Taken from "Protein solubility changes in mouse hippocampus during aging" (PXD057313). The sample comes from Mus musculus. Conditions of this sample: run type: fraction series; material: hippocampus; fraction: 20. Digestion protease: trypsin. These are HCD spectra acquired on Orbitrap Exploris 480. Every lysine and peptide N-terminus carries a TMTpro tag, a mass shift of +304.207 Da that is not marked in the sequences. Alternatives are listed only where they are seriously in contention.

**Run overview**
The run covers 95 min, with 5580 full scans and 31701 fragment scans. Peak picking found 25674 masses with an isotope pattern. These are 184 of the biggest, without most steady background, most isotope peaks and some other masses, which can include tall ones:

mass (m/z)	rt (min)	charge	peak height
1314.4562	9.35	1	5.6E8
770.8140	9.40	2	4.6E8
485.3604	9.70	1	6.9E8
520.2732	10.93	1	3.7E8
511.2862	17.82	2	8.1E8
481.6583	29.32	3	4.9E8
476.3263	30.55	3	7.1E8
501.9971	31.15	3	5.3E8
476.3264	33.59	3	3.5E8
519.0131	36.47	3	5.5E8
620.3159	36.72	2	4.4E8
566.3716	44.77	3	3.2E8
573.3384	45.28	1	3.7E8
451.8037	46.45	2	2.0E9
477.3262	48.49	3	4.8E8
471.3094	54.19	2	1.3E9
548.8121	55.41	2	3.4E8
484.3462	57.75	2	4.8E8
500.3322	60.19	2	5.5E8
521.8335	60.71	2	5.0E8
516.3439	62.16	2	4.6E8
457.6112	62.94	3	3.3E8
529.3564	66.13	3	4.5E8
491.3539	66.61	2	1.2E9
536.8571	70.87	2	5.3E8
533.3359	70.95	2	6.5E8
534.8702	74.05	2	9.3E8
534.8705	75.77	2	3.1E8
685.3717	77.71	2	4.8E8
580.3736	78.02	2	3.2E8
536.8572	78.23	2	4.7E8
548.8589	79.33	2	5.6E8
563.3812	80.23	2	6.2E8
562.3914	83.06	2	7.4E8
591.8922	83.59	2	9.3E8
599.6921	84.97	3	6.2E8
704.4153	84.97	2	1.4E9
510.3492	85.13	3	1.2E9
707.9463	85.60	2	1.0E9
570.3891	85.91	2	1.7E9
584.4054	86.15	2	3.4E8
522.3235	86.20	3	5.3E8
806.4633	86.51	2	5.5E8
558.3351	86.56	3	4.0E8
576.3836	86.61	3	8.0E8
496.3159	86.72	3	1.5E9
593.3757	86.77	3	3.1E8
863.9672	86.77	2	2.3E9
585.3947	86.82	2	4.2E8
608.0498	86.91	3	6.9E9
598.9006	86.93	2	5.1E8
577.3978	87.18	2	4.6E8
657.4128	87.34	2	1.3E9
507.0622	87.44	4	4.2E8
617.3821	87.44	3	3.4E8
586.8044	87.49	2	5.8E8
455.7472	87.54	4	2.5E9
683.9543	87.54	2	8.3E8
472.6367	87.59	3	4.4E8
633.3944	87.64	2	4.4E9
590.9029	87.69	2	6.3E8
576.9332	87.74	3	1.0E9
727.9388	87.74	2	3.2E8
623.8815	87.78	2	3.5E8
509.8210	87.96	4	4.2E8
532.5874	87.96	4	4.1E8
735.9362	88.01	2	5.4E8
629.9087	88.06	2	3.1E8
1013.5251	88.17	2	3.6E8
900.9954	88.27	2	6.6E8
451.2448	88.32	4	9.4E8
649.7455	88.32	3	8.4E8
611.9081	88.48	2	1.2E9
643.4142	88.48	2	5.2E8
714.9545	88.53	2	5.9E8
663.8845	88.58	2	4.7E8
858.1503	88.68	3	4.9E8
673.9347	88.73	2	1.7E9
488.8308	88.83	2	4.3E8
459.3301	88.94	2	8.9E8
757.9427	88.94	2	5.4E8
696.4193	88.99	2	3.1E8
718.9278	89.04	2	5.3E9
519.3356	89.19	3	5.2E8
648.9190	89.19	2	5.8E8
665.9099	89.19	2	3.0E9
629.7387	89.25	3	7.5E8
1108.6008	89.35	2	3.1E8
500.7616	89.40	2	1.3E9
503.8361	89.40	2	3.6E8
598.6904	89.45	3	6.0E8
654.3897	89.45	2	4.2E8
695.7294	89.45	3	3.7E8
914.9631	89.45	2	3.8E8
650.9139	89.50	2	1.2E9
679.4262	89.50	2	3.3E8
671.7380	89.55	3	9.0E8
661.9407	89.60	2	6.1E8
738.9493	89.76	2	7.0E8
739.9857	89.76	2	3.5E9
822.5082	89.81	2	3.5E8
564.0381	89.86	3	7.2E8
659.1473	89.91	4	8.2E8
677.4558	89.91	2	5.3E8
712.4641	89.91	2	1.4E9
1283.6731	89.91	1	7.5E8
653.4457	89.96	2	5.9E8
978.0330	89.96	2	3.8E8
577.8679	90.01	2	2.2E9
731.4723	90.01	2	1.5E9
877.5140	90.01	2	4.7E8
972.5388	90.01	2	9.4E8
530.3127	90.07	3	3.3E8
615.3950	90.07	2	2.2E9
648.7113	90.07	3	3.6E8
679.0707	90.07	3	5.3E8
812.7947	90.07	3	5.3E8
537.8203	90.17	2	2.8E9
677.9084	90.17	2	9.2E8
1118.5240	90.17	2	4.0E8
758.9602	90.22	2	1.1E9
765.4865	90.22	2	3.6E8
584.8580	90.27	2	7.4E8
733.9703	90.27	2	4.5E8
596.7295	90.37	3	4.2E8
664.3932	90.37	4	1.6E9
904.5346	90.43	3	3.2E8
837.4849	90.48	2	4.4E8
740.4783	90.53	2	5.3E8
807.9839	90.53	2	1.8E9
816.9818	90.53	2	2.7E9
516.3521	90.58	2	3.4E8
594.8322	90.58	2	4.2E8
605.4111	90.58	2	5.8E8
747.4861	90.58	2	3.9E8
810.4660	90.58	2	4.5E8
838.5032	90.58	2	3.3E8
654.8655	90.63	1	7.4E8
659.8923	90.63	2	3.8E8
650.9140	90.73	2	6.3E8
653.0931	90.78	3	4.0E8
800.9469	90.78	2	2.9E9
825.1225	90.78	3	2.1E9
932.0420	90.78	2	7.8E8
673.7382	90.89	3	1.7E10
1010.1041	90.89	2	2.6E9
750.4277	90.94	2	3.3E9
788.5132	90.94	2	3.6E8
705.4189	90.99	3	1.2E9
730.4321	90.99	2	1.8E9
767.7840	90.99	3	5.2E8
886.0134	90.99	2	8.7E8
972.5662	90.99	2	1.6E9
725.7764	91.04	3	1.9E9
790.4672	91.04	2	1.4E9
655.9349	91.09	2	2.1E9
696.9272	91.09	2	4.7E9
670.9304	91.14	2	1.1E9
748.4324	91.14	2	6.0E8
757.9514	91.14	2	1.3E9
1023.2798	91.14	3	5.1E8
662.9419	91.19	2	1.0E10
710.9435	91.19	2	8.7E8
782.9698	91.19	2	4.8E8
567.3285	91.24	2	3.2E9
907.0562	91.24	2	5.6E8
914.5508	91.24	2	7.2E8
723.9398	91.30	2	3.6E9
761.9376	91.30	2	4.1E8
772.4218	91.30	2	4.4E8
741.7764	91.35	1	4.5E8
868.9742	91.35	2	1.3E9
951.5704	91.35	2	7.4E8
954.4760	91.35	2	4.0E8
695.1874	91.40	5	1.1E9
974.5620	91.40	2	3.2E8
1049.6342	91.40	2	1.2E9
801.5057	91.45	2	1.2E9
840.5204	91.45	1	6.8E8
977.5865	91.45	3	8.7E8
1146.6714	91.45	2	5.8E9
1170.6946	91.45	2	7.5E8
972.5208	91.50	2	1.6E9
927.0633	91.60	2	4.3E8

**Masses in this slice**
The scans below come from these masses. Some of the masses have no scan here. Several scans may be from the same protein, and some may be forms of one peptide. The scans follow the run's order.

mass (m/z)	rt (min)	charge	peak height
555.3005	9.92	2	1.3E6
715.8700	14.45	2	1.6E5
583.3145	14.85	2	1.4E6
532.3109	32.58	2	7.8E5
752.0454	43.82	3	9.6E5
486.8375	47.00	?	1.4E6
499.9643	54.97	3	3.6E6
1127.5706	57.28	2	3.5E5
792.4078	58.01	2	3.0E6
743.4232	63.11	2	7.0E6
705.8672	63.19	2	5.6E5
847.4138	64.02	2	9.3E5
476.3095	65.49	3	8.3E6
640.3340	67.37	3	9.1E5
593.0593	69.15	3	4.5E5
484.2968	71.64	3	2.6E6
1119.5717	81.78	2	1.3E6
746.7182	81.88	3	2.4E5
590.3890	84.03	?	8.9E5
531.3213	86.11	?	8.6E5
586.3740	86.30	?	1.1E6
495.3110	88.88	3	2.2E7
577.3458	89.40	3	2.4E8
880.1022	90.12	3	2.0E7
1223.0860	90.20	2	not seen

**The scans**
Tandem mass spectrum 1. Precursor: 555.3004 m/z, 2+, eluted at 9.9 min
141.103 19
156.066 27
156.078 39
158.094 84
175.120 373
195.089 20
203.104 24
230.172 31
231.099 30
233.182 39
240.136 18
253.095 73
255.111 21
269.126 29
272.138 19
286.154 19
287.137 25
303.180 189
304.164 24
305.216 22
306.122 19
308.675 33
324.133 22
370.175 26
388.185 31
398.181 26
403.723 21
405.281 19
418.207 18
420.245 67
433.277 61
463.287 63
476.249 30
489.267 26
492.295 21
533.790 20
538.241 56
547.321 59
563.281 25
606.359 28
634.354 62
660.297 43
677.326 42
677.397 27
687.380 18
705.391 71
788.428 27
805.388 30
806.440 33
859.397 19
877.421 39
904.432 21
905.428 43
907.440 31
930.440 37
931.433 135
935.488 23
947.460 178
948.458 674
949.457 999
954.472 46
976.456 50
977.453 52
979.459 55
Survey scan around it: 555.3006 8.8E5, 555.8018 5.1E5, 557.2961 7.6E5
Peptide: QNSATER
Confidence in the match: confident, 99%
Alternative assignments: none close
Peak annotations: [(175.120, "y1"), (158.094, "y1-NH3"), (705.391, "b4"), (634.354, "b3"), (433.277, "b1"), (547.321, "b2"), (660.297, "y6-NH3"), (677.326, "y6"), (806.440, "b5"), (388.185, "y3-NH3"), (476.249, "y4"), (606.359, "a3"), (677.397, "a4"), (788.428, "b5-H2O"), (287.137, "y2-NH3"), (563.281, "y5"), (304.164, "y2"), (935.488, "b6"), (305.216, "tag ion"), (286.154, "y2-H2O"), (405.281, "a1"), (687.380, "b4-H2O")]

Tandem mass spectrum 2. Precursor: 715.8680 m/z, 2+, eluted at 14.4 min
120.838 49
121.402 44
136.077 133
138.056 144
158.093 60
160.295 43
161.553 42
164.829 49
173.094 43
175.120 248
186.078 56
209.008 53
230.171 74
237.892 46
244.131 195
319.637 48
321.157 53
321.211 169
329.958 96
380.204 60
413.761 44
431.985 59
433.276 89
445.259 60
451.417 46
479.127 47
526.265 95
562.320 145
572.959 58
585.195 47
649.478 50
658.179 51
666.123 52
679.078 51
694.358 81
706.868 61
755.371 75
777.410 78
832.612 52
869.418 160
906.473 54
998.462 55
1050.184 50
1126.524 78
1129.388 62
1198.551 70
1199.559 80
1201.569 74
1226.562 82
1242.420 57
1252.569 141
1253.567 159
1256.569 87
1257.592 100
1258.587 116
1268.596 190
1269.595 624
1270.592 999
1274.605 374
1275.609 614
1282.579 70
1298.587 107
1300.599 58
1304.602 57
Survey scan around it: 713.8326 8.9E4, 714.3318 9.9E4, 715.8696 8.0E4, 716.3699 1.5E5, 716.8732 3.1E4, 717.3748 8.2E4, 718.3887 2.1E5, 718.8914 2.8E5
Peptide: QENTQSTYR
Confidence in the match: confident, 99%
Alternative assignments: none close
Peak annotations: [(175.120, "y1"), (869.418, "y7"), (562.320, "b2"), (136.077, "Y immonium"), (526.265, "y4"), (433.276, "b1"), (777.410, "b4"), (755.371, "y6"), (706.868, "precursor-H2O^2"), (158.093, "y1-NH3"), (998.462, "y8"), (321.157, "y2-NH3")]

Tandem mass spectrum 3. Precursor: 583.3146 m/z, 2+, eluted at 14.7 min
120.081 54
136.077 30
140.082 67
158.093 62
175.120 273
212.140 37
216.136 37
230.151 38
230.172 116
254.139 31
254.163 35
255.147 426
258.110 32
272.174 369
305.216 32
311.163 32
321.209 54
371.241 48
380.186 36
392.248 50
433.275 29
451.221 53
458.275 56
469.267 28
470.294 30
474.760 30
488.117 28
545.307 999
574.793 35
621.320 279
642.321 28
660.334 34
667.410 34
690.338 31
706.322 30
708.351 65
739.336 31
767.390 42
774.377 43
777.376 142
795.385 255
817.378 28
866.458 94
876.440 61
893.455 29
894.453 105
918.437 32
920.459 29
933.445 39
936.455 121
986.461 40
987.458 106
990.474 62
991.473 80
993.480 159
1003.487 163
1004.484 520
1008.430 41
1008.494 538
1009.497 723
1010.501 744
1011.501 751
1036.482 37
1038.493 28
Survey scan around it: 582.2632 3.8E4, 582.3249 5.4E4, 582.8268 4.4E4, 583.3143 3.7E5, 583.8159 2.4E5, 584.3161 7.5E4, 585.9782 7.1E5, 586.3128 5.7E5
Peptide: SNDSSVPR
Confidence in the match: confident, 99%
Alternative assignments: none close
Peak annotations: [(545.307, "y5"), (255.147, "y2-NH3"), (272.174, "y2"), (621.320, "b3"), (175.120, "y1"), (795.385, "b5"), (777.376, "b5-H2O"), (894.453, "b6"), (866.458, "a6"), (708.351, "b4"), (158.093, "y1-NH3"), (876.440, "b6-H2O"), (458.275, "y4"), (392.248, "b1"), (371.241, "y3"), (774.377, "y7"), (767.390, "a5"), (254.163, "y2-H2O"), (660.334, "y6"), (305.216, "tag ion"), (690.338, "b4-H2O"), (642.321, "y6-H2O")]

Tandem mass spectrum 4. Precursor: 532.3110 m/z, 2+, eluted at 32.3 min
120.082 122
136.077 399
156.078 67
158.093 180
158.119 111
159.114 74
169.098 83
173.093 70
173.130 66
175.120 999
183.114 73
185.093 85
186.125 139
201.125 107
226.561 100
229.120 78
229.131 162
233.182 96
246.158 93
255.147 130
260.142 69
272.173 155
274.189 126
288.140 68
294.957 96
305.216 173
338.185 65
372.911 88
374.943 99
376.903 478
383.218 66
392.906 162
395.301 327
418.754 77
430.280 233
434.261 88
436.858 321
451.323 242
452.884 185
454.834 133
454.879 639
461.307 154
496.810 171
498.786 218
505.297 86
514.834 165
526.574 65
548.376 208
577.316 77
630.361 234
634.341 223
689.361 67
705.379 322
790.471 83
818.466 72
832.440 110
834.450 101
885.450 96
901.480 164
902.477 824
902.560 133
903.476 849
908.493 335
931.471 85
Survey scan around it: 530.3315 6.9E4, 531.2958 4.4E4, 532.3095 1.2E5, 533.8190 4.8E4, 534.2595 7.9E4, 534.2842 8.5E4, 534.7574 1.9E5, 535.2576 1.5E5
Peptide: EAEALAR
Confidence in the match: fairly confident, 95%
Alternative assignments: none close
Peak annotations: [(175.120, "y1"), (705.379, "b4"), (630.361, "y6"), (430.280, "y4"), (634.341, "b3"), (158.093, "y1-NH3"), (305.216, "tag ion"), (229.131, "y2-NH3"), (246.158, "y2"), (434.261, "b1"), (505.297, "b2"), (790.471, "a5"), (818.466, "b5")]

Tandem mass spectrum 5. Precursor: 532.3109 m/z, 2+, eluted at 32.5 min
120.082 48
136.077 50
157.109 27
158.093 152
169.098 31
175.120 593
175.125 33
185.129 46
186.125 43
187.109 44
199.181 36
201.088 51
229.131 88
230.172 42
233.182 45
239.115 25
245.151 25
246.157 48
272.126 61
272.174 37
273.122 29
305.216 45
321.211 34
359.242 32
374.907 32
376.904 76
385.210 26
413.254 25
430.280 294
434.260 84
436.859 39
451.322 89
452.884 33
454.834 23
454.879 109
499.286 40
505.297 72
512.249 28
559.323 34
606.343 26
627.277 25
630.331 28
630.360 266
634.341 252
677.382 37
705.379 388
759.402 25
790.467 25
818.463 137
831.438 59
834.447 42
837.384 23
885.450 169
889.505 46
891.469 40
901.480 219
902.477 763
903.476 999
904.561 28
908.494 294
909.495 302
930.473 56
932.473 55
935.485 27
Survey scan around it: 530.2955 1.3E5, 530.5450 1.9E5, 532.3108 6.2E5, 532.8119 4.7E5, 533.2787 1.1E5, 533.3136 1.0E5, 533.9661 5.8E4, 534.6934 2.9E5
Same precursor as scan 4 and at about the same time. Shared peaks include that scan's b2, b3, b4, b5, y1, y2, y4 and y6.
Peptide: EAEALAR
Confidence in the match: confident, 99%
Alternative assignments: none close
Peak annotations: [(175.120, "y1"), (705.379, "b4"), (430.280, "y4"), (630.360, "y6"), (634.341, "b3"), (158.093, "y1-NH3"), (818.463, "b5"), (229.131, "y2-NH3"), (434.260, "b1"), (505.297, "b2"), (272.126, "int. AEA"), (246.157, "y2"), (889.505, "b6"), (305.216, "tag ion"), (677.382, "a4"), (559.323, "y5"), (359.242, "y3"), (157.109, "y1-H2O"), (606.343, "a3"), (385.210, "int. AEAL"), (790.467, "a5"), (413.254, "y4-NH3")]

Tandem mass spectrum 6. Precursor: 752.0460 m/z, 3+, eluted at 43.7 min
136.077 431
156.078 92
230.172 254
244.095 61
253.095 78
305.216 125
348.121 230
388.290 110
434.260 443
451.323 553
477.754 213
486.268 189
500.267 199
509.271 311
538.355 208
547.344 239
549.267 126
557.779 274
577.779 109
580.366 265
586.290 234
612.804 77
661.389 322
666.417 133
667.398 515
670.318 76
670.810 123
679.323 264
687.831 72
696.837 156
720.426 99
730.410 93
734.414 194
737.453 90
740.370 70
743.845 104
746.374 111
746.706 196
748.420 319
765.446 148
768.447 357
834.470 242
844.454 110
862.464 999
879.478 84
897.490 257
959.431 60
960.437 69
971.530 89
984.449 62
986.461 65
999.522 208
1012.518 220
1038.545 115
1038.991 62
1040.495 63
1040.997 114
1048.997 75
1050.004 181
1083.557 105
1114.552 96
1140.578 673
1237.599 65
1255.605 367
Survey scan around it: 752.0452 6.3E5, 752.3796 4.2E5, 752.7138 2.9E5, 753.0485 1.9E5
Peptide: ELNSNHDGADETSEK
Confidence in the match: confident, 99%
Alternative assignments: none close
Peak annotations: [(862.464, "b5"), (1140.578, "y8"), (451.323, "y1"), (667.398, "y3"), (434.260, "b1"), (1255.605, "y9"), (768.447, "y4"), (661.389, "b3"), (748.420, "b4"), (557.779, "b7^2"), (580.366, "y2"), (679.323, "b10^2"), (897.490, "y5"), (834.470, "a5"), (547.344, "b2"), (586.290, "b8^2"), (1012.518, "y6"), (999.522, "b6"), (500.267, "b6^2"), (746.706, "precursor-NH3^3 isotope"), (696.837, "y10^2"), (549.267, "b7-NH3^2"), (305.216, "tag ion"), (670.810, "b10-NH3^2"), (746.374, "precursor-NH3^3"), (844.454, "b5-H2O"), (577.779, "b8-NH3^2"), (1083.557, "y7"), (743.845, "b11^2"), (720.426, "a4"), (1114.552, "b7"), (730.410, "b4-H2O"), (971.530, "a6"), (879.478, "y5-H2O"), (253.095, "int. HD"), (612.804, "b9-H2O^2"), (670.318, "b10-H2O^2"), (687.831, "y10-H2O^2"), (1237.599, "y9-H2O"), (244.095, "int. DGA")]

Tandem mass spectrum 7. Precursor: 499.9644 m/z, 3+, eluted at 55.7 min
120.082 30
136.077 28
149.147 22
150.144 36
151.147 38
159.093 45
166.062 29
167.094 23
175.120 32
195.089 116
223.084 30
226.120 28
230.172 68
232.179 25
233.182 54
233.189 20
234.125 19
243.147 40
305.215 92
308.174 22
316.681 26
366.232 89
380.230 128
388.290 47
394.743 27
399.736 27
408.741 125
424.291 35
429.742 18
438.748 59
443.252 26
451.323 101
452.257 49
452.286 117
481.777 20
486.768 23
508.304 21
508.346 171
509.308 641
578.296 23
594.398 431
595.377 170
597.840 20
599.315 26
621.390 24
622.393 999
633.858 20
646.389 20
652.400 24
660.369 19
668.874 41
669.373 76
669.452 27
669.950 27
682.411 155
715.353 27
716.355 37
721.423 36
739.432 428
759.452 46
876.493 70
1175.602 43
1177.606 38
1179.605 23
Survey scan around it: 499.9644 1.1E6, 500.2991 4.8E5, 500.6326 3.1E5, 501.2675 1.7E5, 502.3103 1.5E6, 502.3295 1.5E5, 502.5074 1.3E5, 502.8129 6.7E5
Peptide: FGLHGSSGK
Confidence in the match: confident, 99%
Alternative assignments: none close
Peak annotations: [(622.393, "b3"), (509.308, "b2"), (594.398, "a3"), (739.432, "y5"), (508.346, "y2"), (595.377, "y3"), (682.411, "y4"), (380.230, "b4^2"), (408.741, "b5^2"), (452.286, "b1"), (195.089, "int. HG"), (451.323, "y1"), (305.215, "tag ion"), (876.493, "y6"), (438.748, "y6^2"), (452.257, "b6^2"), (759.452, "b4"), (721.423, "y5-H2O"), (424.291, "a1"), (120.082, "F immonium"), (399.736, "b5-H2O^2"), (443.252, "b6-H2O^2"), (167.094, "int. HG-CO"), (486.768, "b7-H2O^2"), (308.174, "int. GLH"), (429.742, "y6-H2O^2")]

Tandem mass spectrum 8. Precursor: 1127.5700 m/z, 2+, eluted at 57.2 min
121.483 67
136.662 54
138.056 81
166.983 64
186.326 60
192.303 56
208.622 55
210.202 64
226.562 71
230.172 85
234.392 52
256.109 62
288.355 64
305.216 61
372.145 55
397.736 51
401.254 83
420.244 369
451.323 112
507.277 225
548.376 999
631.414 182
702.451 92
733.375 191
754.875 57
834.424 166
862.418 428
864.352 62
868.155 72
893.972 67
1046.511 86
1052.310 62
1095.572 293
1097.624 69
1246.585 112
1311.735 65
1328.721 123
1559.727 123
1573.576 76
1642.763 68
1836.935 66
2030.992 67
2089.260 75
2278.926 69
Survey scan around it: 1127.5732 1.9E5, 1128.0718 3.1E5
Peptide: DSPEEPSAENQAM(ox)PK
Confidence in the match: confident, 99%
Alternative assignments: none close
Peak annotations: [(548.376, "y2"), (862.418, "b5"), (420.244, "b1"), (1095.572, "precursor-CH4SO^2"), (507.277, "b2"), (733.375, "b4"), (631.414, "y3-CH4SO"), (834.424, "a5"), (1559.727, "b12"), (1328.721, "y10-CH4SO"), (1246.585, "b9"), (451.323, "y1"), (702.451, "y4-CH4SO"), (1046.511, "b7"), (1642.763, "b13-CH4SO"), (305.216, "tag ion")]

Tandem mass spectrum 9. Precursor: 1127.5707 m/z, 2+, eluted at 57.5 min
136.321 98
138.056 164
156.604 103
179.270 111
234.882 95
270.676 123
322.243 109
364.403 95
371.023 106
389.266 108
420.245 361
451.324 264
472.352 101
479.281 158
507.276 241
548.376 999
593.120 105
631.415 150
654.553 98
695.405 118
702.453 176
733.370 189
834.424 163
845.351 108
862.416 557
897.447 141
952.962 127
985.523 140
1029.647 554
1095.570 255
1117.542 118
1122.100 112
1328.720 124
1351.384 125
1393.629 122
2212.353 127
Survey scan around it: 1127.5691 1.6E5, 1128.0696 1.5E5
Same precursor as scan 8 and at about the same time. The peaks in common include scan 8's b1, b2, b4, b5, y1 and y2.
Peptide: DSPEEPSAENQAM(ox)PK
Confidence in the match: confident, 99%
Alternative assignments: none close
Peak annotations: [(548.376, "y2"), (862.416, "b5"), (420.245, "b1"), (451.324, "y1"), (1095.570, "precursor-CH4SO^2"), (507.276, "b2"), (733.370, "b4"), (702.453, "y4-CH4SO"), (834.424, "a5"), (479.281, "a2"), (631.415, "y3-CH4SO"), (1328.720, "y10-CH4SO"), (1117.542, "b8"), (695.405, "y3")]

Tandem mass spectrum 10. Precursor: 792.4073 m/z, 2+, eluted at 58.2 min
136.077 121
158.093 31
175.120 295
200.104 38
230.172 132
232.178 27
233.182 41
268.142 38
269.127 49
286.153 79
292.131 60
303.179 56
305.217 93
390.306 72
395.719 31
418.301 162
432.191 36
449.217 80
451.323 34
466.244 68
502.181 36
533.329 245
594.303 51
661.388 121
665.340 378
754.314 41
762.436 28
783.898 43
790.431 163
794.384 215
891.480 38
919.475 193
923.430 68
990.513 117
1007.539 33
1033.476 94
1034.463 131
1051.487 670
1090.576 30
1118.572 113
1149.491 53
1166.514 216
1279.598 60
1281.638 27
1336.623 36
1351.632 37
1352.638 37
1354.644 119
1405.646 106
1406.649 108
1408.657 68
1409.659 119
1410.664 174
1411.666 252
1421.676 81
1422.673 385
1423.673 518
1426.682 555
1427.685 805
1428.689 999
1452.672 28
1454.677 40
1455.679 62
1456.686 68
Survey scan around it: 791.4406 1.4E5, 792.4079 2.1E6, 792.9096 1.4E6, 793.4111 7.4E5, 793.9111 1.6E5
Peptide: LDQEEAQYQR
Confidence in the match: confident, 99%
Alternative assignments: none close
Peak annotations: [(1051.487, "y8"), (665.340, "y5"), (175.120, "y1"), (533.329, "b2"), (1166.514, "y9"), (794.384, "y6"), (919.475, "b5"), (790.431, "b4"), (418.301, "b1"), (1034.463, "y8-NH3"), (661.388, "b3"), (136.077, "Y immonium"), (990.513, "b6"), (1118.572, "b7"), (1033.476, "y8-H2O"), (305.217, "tag ion"), (449.217, "y3-NH3"), (286.153, "y2-NH3"), (390.306, "a1"), (923.430, "y7"), (466.244, "y3"), (292.131, "int. QY"), (303.179, "y2"), (1149.491, "y9-NH3"), (594.303, "y4"), (783.898, "precursor-NH3^2"), (891.480, "a5"), (200.104, "int. AQ"), (502.181, "int. DQEE"), (158.093, "y1-NH3"), (1090.576, "a7"), (762.436, "a4"), (1281.638, "b8")]

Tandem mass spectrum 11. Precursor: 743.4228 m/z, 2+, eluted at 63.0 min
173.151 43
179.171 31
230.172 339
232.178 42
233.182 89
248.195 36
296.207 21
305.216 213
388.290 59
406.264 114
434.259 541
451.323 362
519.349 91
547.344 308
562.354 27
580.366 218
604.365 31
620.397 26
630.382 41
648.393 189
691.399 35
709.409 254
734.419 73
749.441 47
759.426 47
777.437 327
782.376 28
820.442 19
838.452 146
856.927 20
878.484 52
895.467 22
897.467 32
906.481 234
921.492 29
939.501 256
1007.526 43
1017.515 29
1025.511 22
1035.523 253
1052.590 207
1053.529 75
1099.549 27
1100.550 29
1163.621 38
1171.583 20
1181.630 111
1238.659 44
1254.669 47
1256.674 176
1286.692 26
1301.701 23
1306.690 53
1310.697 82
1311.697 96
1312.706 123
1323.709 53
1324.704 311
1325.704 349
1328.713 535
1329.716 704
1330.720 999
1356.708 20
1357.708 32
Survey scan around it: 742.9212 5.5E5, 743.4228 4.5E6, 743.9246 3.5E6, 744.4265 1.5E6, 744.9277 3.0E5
Peptide: ELTEEEK
Confidence in the match: confident, 99%
Alternative assignments: none close
Peak annotations: [(434.259, "b1"), (451.323, "y1"), (777.437, "b4"), (547.344, "b2"), (939.501, "y5"), (709.409, "y3"), (1035.523, "b6"), (906.481, "b5"), (580.366, "y2"), (305.216, "tag ion"), (1052.590, "y6"), (648.393, "b3"), (838.452, "y4"), (406.264, "a1"), (519.349, "a2"), (734.419, "precursor-H2O^2"), (878.484, "a5"), (759.426, "b4-H2O"), (749.441, "a4"), (1007.526, "a6"), (630.382, "b3-H2O"), (691.399, "y3-H2O"), (1017.515, "b6-H2O"), (921.492, "y5-H2O"), (562.354, "y2-H2O"), (620.397, "a3"), (820.442, "y4-H2O")]

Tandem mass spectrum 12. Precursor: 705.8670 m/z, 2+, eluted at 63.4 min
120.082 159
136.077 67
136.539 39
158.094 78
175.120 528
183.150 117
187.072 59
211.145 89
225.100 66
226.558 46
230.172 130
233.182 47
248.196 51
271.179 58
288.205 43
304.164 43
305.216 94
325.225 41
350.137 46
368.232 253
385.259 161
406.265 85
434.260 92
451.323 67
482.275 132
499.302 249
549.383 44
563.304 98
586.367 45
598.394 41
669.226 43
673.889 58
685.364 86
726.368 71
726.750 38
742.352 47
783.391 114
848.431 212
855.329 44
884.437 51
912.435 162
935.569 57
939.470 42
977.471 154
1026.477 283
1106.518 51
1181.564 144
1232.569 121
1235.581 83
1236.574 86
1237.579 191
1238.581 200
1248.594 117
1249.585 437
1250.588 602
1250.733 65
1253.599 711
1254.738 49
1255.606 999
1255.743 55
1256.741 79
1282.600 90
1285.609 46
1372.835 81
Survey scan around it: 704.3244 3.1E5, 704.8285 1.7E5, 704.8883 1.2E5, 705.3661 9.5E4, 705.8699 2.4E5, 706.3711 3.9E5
Peptide: EEYGENPLR
Confidence in the match: confident, 99%
Alternative assignments: none close
Peak annotations: [(175.120, "y1"), (1026.477, "b6"), (368.232, "y3-NH3"), (499.302, "y4"), (848.431, "y7"), (912.435, "b5"), (385.259, "y3"), (977.471, "y8"), (482.275, "y4-NH3"), (783.391, "b4"), (563.304, "b2"), (305.216, "tag ion"), (434.260, "b1"), (685.364, "y6"), (406.265, "a1"), (158.094, "y1-NH3"), (726.368, "b3"), (136.077, "Y immonium"), (271.179, "y2-NH3"), (884.437, "a5"), (350.137, "int. EYG"), (288.205, "y2")]

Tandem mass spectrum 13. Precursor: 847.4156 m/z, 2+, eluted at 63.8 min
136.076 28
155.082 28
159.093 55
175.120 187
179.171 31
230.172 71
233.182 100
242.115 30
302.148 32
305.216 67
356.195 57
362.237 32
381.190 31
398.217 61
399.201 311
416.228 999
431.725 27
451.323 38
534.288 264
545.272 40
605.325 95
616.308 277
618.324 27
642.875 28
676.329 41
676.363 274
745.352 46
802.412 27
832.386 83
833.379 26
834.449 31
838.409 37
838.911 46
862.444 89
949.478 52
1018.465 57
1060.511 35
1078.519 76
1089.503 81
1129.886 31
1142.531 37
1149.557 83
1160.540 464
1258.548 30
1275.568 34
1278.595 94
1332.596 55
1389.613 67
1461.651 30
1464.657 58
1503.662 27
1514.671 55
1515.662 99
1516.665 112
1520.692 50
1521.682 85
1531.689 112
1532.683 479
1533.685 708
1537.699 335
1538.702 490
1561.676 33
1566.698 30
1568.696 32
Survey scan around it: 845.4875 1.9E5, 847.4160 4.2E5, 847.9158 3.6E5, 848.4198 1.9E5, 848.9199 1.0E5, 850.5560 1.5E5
Peptide: GGDAAWSEAEPGSR
Confidence in the match: confident, 99%
Alternative assignments: none close
Peak annotations: [(416.228, "y4"), (1160.540, "y11"), (399.201, "y4-NH3"), (616.308, "y6"), (676.363, "b5"), (534.288, "b3"), (175.120, "y1"), (605.325, "b4"), (1278.595, "b10"), (862.444, "b6"), (832.386, "y8"), (1149.557, "b9"), (1089.503, "y10"), (1078.519, "b8"), (305.216, "tag ion"), (398.217, "y4-H2O"), (1018.465, "y9"), (1332.596, "y13"), (159.093, "W immonium"), (949.478, "b7"), (838.911, "precursor-H2O^2 isotope"), (745.352, "y7"), (545.272, "y5"), (838.409, "precursor-H2O^2"), (1142.531, "y11-H2O"), (1060.511, "b8-H2O"), (1275.568, "y12"), (302.148, "y3-NH3"), (362.237, "b1"), (834.449, "a6"), (242.115, "int. PGS"), (1258.548, "y12-NH3"), (155.082, "int. PG")]

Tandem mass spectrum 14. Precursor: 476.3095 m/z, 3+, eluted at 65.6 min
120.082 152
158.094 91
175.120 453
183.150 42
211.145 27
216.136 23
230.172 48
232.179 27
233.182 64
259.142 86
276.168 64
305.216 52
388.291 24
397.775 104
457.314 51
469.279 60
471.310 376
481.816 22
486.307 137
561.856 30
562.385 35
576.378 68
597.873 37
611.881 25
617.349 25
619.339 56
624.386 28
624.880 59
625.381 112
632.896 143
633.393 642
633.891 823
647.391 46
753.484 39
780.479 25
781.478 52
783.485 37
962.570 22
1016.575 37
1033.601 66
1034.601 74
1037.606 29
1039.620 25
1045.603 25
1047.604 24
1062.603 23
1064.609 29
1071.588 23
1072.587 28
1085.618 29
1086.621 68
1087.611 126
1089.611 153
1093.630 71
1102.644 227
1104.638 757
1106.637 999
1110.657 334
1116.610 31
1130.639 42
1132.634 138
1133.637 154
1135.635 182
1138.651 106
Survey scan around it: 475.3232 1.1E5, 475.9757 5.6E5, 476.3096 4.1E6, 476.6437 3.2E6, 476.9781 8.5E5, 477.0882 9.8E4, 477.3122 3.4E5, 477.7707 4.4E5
Peptide: GKFPITR
Confidence in the match: fairly confident, 90%
Alternative assignments: none close
Peak annotations: [(175.120, "y1"), (471.310, "b3^2"), (120.082, "F immonium"), (486.307, "y4"), (397.775, "b2^2"), (158.094, "y1-NH3"), (259.142, "y2-NH3"), (576.378, "b5^2"), (276.168, "y2"), (469.279, "y4-NH3"), (305.216, "tag ion")]

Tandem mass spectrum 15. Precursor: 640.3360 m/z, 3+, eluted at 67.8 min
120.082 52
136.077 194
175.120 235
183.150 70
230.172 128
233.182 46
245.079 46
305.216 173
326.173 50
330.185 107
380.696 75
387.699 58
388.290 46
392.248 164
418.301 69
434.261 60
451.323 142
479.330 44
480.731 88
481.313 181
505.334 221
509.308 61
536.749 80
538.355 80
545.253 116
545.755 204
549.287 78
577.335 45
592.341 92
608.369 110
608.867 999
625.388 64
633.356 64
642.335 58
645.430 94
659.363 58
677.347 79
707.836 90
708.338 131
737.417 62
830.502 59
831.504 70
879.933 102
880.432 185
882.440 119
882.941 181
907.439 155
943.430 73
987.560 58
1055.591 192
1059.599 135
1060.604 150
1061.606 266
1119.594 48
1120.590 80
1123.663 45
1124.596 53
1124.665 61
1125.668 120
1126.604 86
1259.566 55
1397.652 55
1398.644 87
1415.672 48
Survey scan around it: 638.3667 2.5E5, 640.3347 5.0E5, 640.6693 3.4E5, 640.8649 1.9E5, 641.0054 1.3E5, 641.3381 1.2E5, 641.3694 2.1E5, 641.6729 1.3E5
Peptide: SIPLDEGEDEAQRR
Confidence in the match: confident, 99%
Alternative assignments: none close
Peak annotations: [(175.120, "y1"), (505.334, "b2"), (305.216, "tag ion"), (392.248, "b1"), (708.338, "y12^2 isotope"), (545.253, "y9^2"), (330.185, "y5^2"), (707.836, "y12^2"), (480.731, "y8^2"), (943.430, "y8-NH3"), (830.502, "b5"), (387.699, "y6^2"), (642.335, "y5-NH3"), (659.363, "y5")]

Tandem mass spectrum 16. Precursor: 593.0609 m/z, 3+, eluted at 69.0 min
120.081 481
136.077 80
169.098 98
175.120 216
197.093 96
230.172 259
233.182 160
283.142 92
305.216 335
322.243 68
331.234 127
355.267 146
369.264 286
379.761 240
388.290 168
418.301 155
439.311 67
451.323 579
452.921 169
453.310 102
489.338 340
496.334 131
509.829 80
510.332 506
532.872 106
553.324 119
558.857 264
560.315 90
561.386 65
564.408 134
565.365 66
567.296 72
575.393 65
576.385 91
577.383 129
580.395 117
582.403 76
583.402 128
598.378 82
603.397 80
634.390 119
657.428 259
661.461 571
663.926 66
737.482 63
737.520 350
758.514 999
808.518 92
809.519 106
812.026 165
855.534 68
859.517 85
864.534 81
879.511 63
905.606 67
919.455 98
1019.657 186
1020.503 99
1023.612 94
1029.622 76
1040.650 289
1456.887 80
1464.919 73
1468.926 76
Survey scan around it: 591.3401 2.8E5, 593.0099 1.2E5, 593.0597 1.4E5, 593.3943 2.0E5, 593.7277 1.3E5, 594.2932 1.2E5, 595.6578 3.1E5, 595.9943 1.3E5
Peptide: KPANPPIK
Confidence in the match: confident, 99%
Alternative assignments: none close
Peak annotations: [(758.514, "y4"), (451.323, "y1"), (661.461, "y3"), (510.332, "b4^2"), (737.520, "b1"), (305.216, "tag ion"), (1040.650, "y7"), (369.264, "b1^2"), (558.857, "b5^2"), (379.761, "y4^2"), (1019.657, "b4"), (564.408, "y2"), (331.234, "y3^2"), (453.310, "b3^2"), (169.098, "int. PA"), (283.142, "int. PAN"), (598.378, "b6-H2O^2"), (855.534, "y5-NH3"), (905.606, "b3"), (663.926, "b7^2")]

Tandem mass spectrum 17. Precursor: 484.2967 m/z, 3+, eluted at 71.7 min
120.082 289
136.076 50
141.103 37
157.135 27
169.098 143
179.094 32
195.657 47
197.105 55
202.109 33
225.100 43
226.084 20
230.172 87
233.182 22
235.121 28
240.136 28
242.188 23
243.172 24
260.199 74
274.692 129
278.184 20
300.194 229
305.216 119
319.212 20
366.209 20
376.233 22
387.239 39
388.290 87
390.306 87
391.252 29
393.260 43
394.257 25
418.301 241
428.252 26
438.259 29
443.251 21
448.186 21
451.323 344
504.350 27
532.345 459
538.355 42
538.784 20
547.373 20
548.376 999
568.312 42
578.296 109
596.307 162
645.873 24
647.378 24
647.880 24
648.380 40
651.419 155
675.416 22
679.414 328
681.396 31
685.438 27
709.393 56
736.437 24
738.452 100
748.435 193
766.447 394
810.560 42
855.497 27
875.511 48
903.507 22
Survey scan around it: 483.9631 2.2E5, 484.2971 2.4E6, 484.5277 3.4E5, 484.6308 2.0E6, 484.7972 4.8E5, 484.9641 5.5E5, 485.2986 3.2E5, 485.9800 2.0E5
Peptide: INFSHPK
Confidence in the match: confident, 99%
Alternative assignments: none close
Peak annotations: [(548.376, "y2"), (532.345, "b2"), (766.447, "b4"), (451.323, "y1"), (679.414, "b3"), (120.082, "F immonium"), (418.301, "b1"), (748.435, "b4-H2O"), (651.419, "a3"), (274.692, "y2^2"), (305.216, "tag ion"), (738.452, "a4"), (390.306, "a1"), (197.105, "int. SH-CO"), (875.511, "a5"), (225.100, "int. SH"), (235.121, "int. HP"), (685.438, "y3"), (504.350, "a2"), (903.507, "b5"), (443.251, "b5-H2O^2")]

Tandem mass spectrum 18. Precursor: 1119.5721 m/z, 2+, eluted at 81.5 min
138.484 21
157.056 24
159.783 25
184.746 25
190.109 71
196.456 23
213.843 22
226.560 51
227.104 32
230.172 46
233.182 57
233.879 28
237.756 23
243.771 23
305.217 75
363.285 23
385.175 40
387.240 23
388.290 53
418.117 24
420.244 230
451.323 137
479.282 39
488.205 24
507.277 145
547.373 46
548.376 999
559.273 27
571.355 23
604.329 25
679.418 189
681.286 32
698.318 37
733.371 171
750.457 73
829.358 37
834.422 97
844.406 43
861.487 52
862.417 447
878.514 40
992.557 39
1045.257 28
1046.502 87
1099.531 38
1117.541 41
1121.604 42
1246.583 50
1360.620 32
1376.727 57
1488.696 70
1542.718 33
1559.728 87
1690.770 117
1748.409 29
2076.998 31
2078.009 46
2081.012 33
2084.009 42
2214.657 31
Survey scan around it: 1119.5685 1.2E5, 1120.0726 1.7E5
Compared with scan 8, the neutral mass is about 16.00 Da lighter. Shared peaks include that scan's b2, b4, b5, b7, b9, b12, y1 and y2.
Peptide: DSPEEPSAENQAMPK
Confidence in the match: confident, 99%
Alternative assignments: none close
Peak annotations: [(548.376, "y2"), (862.417, "b5"), (420.244, "b1"), (679.418, "y3"), (733.371, "b4"), (507.277, "b2"), (451.323, "y1"), (1690.770, "b13"), (834.422, "a5"), (1559.728, "b12"), (1046.502, "b7"), (305.217, "tag ion"), (750.457, "y4"), (1488.696, "b11"), (1376.727, "y10"), (861.487, "y5-NH3"), (1246.583, "b9"), (844.406, "b5-H2O"), (1121.604, "y7"), (1117.541, "b8"), (385.175, "int. EPSA"), (878.514, "y5"), (992.557, "y6"), (479.282, "a2"), (1099.531, "b8-H2O"), (227.104, "int. PE"), (1360.620, "b10"), (604.329, "b3")]

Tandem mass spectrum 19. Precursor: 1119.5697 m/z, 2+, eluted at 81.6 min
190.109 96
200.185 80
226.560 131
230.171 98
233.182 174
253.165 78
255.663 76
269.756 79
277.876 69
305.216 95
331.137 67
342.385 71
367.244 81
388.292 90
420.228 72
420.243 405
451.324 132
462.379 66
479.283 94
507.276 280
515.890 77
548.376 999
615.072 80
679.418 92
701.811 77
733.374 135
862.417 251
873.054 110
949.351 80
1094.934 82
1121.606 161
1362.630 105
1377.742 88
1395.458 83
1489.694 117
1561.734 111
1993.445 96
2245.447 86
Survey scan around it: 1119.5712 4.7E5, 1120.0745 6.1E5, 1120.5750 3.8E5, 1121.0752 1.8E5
The same precursor as scan 18 and at about the same time. The peaks in common include that scan's b1, b2, b4, b5, y1, y2, y3 and y7.
Peptide: DSPEEPSAENQAMPK
Confidence in the match: confident, 99%
Alternative assignments: none close
Peak annotations: [(548.376, "y2"), (420.243, "b1"), (507.276, "b2"), (862.417, "b5"), (1121.606, "y7"), (733.374, "b4"), (451.324, "y1"), (305.216, "tag ion"), (479.283, "a2"), (679.418, "y3")]

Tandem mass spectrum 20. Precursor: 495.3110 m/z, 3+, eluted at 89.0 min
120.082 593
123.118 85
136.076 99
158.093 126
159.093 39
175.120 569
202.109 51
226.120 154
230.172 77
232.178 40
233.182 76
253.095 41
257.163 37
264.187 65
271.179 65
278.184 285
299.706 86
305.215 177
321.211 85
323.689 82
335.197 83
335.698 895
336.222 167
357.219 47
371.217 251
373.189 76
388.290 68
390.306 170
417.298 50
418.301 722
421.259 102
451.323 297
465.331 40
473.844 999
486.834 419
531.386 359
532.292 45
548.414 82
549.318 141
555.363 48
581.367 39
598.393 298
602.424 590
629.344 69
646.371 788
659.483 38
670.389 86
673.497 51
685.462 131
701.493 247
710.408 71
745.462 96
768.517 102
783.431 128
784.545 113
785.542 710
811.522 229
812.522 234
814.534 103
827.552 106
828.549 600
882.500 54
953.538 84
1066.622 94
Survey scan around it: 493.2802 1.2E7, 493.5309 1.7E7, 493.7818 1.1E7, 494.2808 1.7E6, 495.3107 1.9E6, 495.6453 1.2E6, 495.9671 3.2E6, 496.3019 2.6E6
Peptide: IIAVHPQFVR
Confidence in the match: confident, 99%
Alternative assignments: none close
Peak annotations: [(646.371, "y5"), (418.301, "b1"), (120.082, "F immonium"), (602.424, "b3"), (175.120, "y1"), (531.386, "b2"), (701.493, "b4"), (305.215, "tag ion"), (390.306, "a1"), (549.318, "y4"), (783.431, "y6"), (158.093, "y1-NH3"), (421.259, "y3"), (1066.622, "y9"), (953.538, "y8"), (323.689, "y5^2"), (373.189, "int. PQF"), (629.344, "y5-NH3"), (882.500, "y7"), (673.497, "a4"), (532.292, "y4-NH3"), (257.163, "y2-NH3")]

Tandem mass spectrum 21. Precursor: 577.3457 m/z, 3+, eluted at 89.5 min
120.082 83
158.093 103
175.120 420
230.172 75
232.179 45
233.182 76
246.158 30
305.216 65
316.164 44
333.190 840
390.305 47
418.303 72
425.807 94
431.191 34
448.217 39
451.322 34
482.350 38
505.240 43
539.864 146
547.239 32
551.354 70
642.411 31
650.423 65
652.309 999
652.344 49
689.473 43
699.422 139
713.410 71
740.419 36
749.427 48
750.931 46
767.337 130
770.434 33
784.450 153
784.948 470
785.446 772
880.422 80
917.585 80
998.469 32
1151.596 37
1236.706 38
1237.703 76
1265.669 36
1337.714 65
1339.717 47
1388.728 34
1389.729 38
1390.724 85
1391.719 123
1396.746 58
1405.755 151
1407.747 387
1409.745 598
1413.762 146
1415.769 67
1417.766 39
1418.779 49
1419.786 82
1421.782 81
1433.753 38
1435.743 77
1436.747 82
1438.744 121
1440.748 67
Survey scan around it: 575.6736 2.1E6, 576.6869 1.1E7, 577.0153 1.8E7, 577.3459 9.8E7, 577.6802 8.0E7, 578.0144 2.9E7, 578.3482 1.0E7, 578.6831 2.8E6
Peptide: LKIDFGDSAR
Confidence in the match: confident, 99%
Alternative assignments: none close
Peak annotations: [(652.309, "y6"), (333.190, "y3"), (175.120, "y1"), (539.864, "b4^2"), (699.422, "b7^2"), (767.337, "y7"), (158.093, "y1-NH3"), (425.807, "b2^2"), (120.082, "F immonium"), (880.422, "y8"), (418.303, "b1"), (305.216, "tag ion"), (390.305, "a1"), (316.164, "y3-NH3"), (505.240, "y5"), (448.217, "y4"), (482.350, "b3^2"), (431.191, "y4-NH3"), (246.158, "y2")]

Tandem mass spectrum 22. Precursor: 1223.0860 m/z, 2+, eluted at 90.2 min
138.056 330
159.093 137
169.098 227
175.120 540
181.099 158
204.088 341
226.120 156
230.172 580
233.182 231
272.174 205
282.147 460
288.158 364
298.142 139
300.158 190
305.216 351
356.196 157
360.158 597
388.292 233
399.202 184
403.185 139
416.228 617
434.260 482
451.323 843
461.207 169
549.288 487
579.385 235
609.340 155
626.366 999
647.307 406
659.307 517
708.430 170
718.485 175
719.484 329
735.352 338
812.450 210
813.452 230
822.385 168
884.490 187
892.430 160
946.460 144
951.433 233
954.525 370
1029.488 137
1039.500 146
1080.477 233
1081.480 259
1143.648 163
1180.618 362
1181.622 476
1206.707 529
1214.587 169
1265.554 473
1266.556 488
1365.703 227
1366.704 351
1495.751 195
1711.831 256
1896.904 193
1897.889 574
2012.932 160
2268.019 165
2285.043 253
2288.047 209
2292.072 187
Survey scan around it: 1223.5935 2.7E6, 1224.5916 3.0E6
Peptide: EDGESEEGQPEAAWPLPSGR
Confidence in the match: confident, 99%
Alternative assignments: none close
Peak annotations: [(626.366, "y6"), (416.228, "y4"), (175.120, "y1"), (1266.556, "b9 isotope"), (549.288, "b2"), (434.260, "b1"), (1181.622, "y11 isotope"), (1265.554, "b9"), (954.525, "y9"), (1180.618, "y11"), (1366.704, "y13 isotope"), (305.216, "tag ion"), (735.352, "b4"), (1081.480, "b7 isotope"), (951.433, "b6"), (1080.477, "b7"), (1365.703, "y13"), (812.450, "y7"), (399.202, "y4-NH3"), (822.385, "b5"), (2012.932, "b16-NH3"), (609.340, "y6-NH3"), (298.142, "int. PEA"), (159.093, "W immonium")]

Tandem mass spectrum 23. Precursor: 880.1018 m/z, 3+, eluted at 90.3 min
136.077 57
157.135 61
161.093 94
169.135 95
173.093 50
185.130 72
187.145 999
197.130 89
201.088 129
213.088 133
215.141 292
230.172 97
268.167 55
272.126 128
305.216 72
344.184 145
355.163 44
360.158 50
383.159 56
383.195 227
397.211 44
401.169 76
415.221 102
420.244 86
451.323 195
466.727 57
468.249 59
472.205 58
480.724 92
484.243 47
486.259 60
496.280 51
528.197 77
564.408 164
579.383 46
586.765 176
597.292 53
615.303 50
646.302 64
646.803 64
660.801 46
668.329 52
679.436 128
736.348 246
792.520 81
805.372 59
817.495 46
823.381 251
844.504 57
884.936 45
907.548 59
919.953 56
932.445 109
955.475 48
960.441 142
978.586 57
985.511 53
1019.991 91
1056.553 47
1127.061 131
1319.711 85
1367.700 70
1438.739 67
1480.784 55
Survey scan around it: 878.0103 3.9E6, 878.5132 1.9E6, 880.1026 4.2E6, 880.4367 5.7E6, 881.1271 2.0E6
Peptide: DGSGDSHPDFPEDADIDLK
Confidence in the match: confident, 99%
Alternative assignments: none close
Peak annotations: [(823.381, "b6"), (736.348, "b5"), (451.323, "y1"), (586.765, "b9^2"), (564.408, "y2"), (960.441, "b7"), (679.436, "y3"), (932.445, "a7"), (480.724, "b7^2"), (420.244, "b1"), (1319.711, "y9"), (792.520, "y4"), (528.197, "int. PEDAD"), (305.216, "tag ion"), (805.372, "b6-H2O"), (907.548, "y5"), (978.586, "y6"), (360.158, "int. PDF")]

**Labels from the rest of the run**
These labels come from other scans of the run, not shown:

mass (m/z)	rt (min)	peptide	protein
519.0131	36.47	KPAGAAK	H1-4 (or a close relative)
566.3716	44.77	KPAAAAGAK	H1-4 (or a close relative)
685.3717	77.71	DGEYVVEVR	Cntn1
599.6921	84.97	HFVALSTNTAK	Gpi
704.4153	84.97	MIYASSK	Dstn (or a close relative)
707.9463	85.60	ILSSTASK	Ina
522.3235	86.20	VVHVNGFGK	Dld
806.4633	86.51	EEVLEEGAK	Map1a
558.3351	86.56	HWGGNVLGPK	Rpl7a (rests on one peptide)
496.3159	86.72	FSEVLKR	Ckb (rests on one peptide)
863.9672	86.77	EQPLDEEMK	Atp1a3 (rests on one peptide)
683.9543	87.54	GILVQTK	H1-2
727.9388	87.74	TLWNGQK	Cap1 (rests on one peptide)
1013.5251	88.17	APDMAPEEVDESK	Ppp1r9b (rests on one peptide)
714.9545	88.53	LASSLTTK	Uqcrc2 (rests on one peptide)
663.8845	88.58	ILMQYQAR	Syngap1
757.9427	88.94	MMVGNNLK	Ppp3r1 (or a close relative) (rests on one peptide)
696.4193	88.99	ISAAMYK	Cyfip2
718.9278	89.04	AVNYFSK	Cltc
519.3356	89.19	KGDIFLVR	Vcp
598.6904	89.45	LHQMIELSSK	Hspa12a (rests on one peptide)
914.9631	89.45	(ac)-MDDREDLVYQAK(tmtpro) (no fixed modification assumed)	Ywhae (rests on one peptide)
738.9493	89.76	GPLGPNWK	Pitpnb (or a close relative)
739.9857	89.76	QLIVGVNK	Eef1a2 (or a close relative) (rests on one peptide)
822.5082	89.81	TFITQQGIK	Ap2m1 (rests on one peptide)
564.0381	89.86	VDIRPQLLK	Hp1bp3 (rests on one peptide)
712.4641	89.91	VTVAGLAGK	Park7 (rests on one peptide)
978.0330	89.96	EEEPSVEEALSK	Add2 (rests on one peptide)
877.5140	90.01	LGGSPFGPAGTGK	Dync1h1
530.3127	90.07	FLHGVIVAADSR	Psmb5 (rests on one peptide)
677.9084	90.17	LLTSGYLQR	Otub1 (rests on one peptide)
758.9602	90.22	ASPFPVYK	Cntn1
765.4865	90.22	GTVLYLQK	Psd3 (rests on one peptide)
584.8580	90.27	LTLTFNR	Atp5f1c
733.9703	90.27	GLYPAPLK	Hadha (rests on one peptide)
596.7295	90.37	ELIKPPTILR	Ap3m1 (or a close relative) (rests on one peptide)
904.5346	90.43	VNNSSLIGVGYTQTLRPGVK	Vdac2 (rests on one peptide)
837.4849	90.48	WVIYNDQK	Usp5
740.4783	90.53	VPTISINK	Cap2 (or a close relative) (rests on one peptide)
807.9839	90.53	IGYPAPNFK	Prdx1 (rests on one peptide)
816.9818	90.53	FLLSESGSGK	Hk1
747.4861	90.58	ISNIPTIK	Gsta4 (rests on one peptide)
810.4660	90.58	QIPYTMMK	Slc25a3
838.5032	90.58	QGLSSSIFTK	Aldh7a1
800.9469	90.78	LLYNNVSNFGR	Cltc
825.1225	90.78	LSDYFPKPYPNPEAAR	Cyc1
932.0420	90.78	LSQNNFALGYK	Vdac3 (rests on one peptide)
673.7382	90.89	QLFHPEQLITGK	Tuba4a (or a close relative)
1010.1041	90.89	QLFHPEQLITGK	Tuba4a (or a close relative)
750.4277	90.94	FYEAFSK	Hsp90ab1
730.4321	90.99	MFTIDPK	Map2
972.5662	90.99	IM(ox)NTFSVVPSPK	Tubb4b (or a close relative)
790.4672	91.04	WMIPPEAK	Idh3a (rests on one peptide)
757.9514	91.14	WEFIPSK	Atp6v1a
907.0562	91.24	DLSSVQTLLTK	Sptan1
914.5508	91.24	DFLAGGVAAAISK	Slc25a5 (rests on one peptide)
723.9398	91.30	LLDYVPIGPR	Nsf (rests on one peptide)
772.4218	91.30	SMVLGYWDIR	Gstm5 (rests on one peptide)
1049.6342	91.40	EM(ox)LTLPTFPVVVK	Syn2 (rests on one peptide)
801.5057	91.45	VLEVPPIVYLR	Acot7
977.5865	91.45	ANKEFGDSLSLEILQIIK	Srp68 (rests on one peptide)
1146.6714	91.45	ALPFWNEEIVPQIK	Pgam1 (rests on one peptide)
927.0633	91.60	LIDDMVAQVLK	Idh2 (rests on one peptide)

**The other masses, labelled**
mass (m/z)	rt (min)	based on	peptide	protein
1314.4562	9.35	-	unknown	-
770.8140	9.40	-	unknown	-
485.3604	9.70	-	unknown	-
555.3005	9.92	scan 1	QNSATER	Dlgap2
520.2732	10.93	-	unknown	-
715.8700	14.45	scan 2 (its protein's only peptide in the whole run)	QENTQSTYR	Tenm1 (rests on one peptide)
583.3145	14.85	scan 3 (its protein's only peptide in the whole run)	SNDSSVPR	Scfd1 (rests on one peptide)
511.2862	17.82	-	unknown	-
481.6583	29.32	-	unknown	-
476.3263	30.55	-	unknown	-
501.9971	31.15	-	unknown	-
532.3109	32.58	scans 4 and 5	EAEALAR	Mblac2 (or a close relative)
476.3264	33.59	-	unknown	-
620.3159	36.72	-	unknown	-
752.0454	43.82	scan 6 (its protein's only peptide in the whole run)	ELNSNHDGADETSEK	Set (rests on one peptide)
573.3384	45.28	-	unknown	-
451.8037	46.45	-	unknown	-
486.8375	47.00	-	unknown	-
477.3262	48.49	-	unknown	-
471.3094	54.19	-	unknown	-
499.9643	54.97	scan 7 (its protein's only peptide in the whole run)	FGLHGSSGK	Exoc1 (rests on one peptide)
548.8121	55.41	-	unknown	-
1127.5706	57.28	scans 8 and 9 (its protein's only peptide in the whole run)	DSPEEPSAENQAM(ox)PK	Ppp1r9a (rests on one peptide)
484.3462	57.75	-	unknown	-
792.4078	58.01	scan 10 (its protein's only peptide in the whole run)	LDQEEAQYQR	Becn1 (rests on one peptide)
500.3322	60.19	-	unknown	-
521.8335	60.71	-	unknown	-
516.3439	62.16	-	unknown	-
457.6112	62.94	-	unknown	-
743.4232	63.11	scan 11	ELTEEEK	Dync1h1 (or a close relative)
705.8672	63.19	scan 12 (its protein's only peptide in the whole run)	EEYGENPLR	Dusp22 (rests on one peptide)
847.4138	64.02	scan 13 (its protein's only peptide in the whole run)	GGDAAWSEAEPGSR	Msh6 (rests on one peptide)
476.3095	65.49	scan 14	GKFPITR	Dlgap2
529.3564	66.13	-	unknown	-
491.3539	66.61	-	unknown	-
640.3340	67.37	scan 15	SIPLDEGEDEAQRR	Dync1h1
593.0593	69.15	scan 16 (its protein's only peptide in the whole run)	KPANPPIK	Morc2a (rests on one peptide)
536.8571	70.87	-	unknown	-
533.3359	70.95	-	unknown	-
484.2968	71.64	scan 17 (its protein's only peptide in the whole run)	INFSHPK	Rcan2 (rests on one peptide)
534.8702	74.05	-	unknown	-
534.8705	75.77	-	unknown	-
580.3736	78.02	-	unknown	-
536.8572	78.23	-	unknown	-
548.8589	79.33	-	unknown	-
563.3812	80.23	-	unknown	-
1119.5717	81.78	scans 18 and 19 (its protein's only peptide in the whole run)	DSPEEPSAENQAMPK	Ppp1r9a (rests on one peptide)
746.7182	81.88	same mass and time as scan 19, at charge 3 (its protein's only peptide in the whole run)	DSPEEPSAENQAMPK	Ppp1r9a (rests on one peptide)
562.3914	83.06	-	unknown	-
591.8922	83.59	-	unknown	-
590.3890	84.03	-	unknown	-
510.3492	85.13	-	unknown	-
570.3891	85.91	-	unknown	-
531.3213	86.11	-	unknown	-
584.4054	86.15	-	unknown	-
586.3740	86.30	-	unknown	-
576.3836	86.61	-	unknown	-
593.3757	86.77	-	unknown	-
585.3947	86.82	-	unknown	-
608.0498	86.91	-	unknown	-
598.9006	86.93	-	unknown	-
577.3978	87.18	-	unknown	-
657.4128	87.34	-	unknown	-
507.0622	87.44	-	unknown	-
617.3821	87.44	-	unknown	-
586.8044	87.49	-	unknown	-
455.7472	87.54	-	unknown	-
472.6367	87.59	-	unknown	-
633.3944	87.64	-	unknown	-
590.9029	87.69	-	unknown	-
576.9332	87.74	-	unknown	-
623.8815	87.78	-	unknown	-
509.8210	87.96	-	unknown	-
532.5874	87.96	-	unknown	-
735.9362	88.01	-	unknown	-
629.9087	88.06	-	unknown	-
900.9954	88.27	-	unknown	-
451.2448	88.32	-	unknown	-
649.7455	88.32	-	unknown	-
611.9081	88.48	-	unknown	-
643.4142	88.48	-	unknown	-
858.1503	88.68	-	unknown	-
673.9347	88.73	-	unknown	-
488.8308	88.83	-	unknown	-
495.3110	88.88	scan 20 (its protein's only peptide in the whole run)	IIAVHPQFVR	Vps41 (rests on one peptide)
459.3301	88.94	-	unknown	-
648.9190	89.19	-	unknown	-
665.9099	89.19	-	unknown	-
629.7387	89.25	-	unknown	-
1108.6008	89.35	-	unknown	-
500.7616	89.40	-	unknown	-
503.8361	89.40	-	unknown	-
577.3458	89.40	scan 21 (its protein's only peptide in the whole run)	LKIDFGDSAR	Gnai1 (rests on one peptide)
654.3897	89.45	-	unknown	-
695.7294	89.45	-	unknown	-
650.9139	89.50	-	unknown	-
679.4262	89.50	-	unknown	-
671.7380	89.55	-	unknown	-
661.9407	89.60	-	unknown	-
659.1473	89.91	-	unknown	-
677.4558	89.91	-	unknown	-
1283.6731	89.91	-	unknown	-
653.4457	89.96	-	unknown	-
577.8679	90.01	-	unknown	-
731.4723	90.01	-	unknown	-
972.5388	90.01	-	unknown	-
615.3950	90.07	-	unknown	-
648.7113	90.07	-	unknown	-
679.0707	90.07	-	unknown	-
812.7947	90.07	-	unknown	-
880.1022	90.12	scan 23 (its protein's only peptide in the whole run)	DGSGDSHPDFPEDADIDLK	Ppid (rests on one peptide)
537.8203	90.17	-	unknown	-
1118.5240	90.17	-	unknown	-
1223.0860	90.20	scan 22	EDGESEEGQPEAAWPLPSGR	Scrib
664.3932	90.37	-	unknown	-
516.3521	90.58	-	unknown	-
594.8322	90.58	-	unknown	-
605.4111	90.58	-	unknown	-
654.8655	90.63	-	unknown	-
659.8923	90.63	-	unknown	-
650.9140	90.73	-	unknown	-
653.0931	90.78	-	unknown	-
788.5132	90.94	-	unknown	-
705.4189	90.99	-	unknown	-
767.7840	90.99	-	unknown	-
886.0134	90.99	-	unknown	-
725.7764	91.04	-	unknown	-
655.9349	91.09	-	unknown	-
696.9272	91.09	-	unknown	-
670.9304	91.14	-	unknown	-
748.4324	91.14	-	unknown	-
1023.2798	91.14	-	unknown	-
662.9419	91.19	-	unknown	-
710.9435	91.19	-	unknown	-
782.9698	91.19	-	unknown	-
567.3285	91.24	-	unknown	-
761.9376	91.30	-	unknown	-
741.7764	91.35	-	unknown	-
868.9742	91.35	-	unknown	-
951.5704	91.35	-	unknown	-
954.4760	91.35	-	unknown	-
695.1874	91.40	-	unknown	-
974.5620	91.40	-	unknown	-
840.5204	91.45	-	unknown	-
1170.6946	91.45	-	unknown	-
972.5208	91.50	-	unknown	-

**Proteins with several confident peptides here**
- Scans 1 and 14: 2 peptides of Disks large-associated protein 2 (Dlgap2, Q8BJ42). These scans cover residues 1003-1009 and 1038-1044 of its 1059 residues.
- Scans 11 and 15: 2 peptides of Cytoplasmic dynein 1 heavy chain 1 (Dync1h1, Q9JHU4). These scans cover residues 1009-1015 and 2382-2395 of its 4644 residues. 1 of the peptides could also come from a close relative.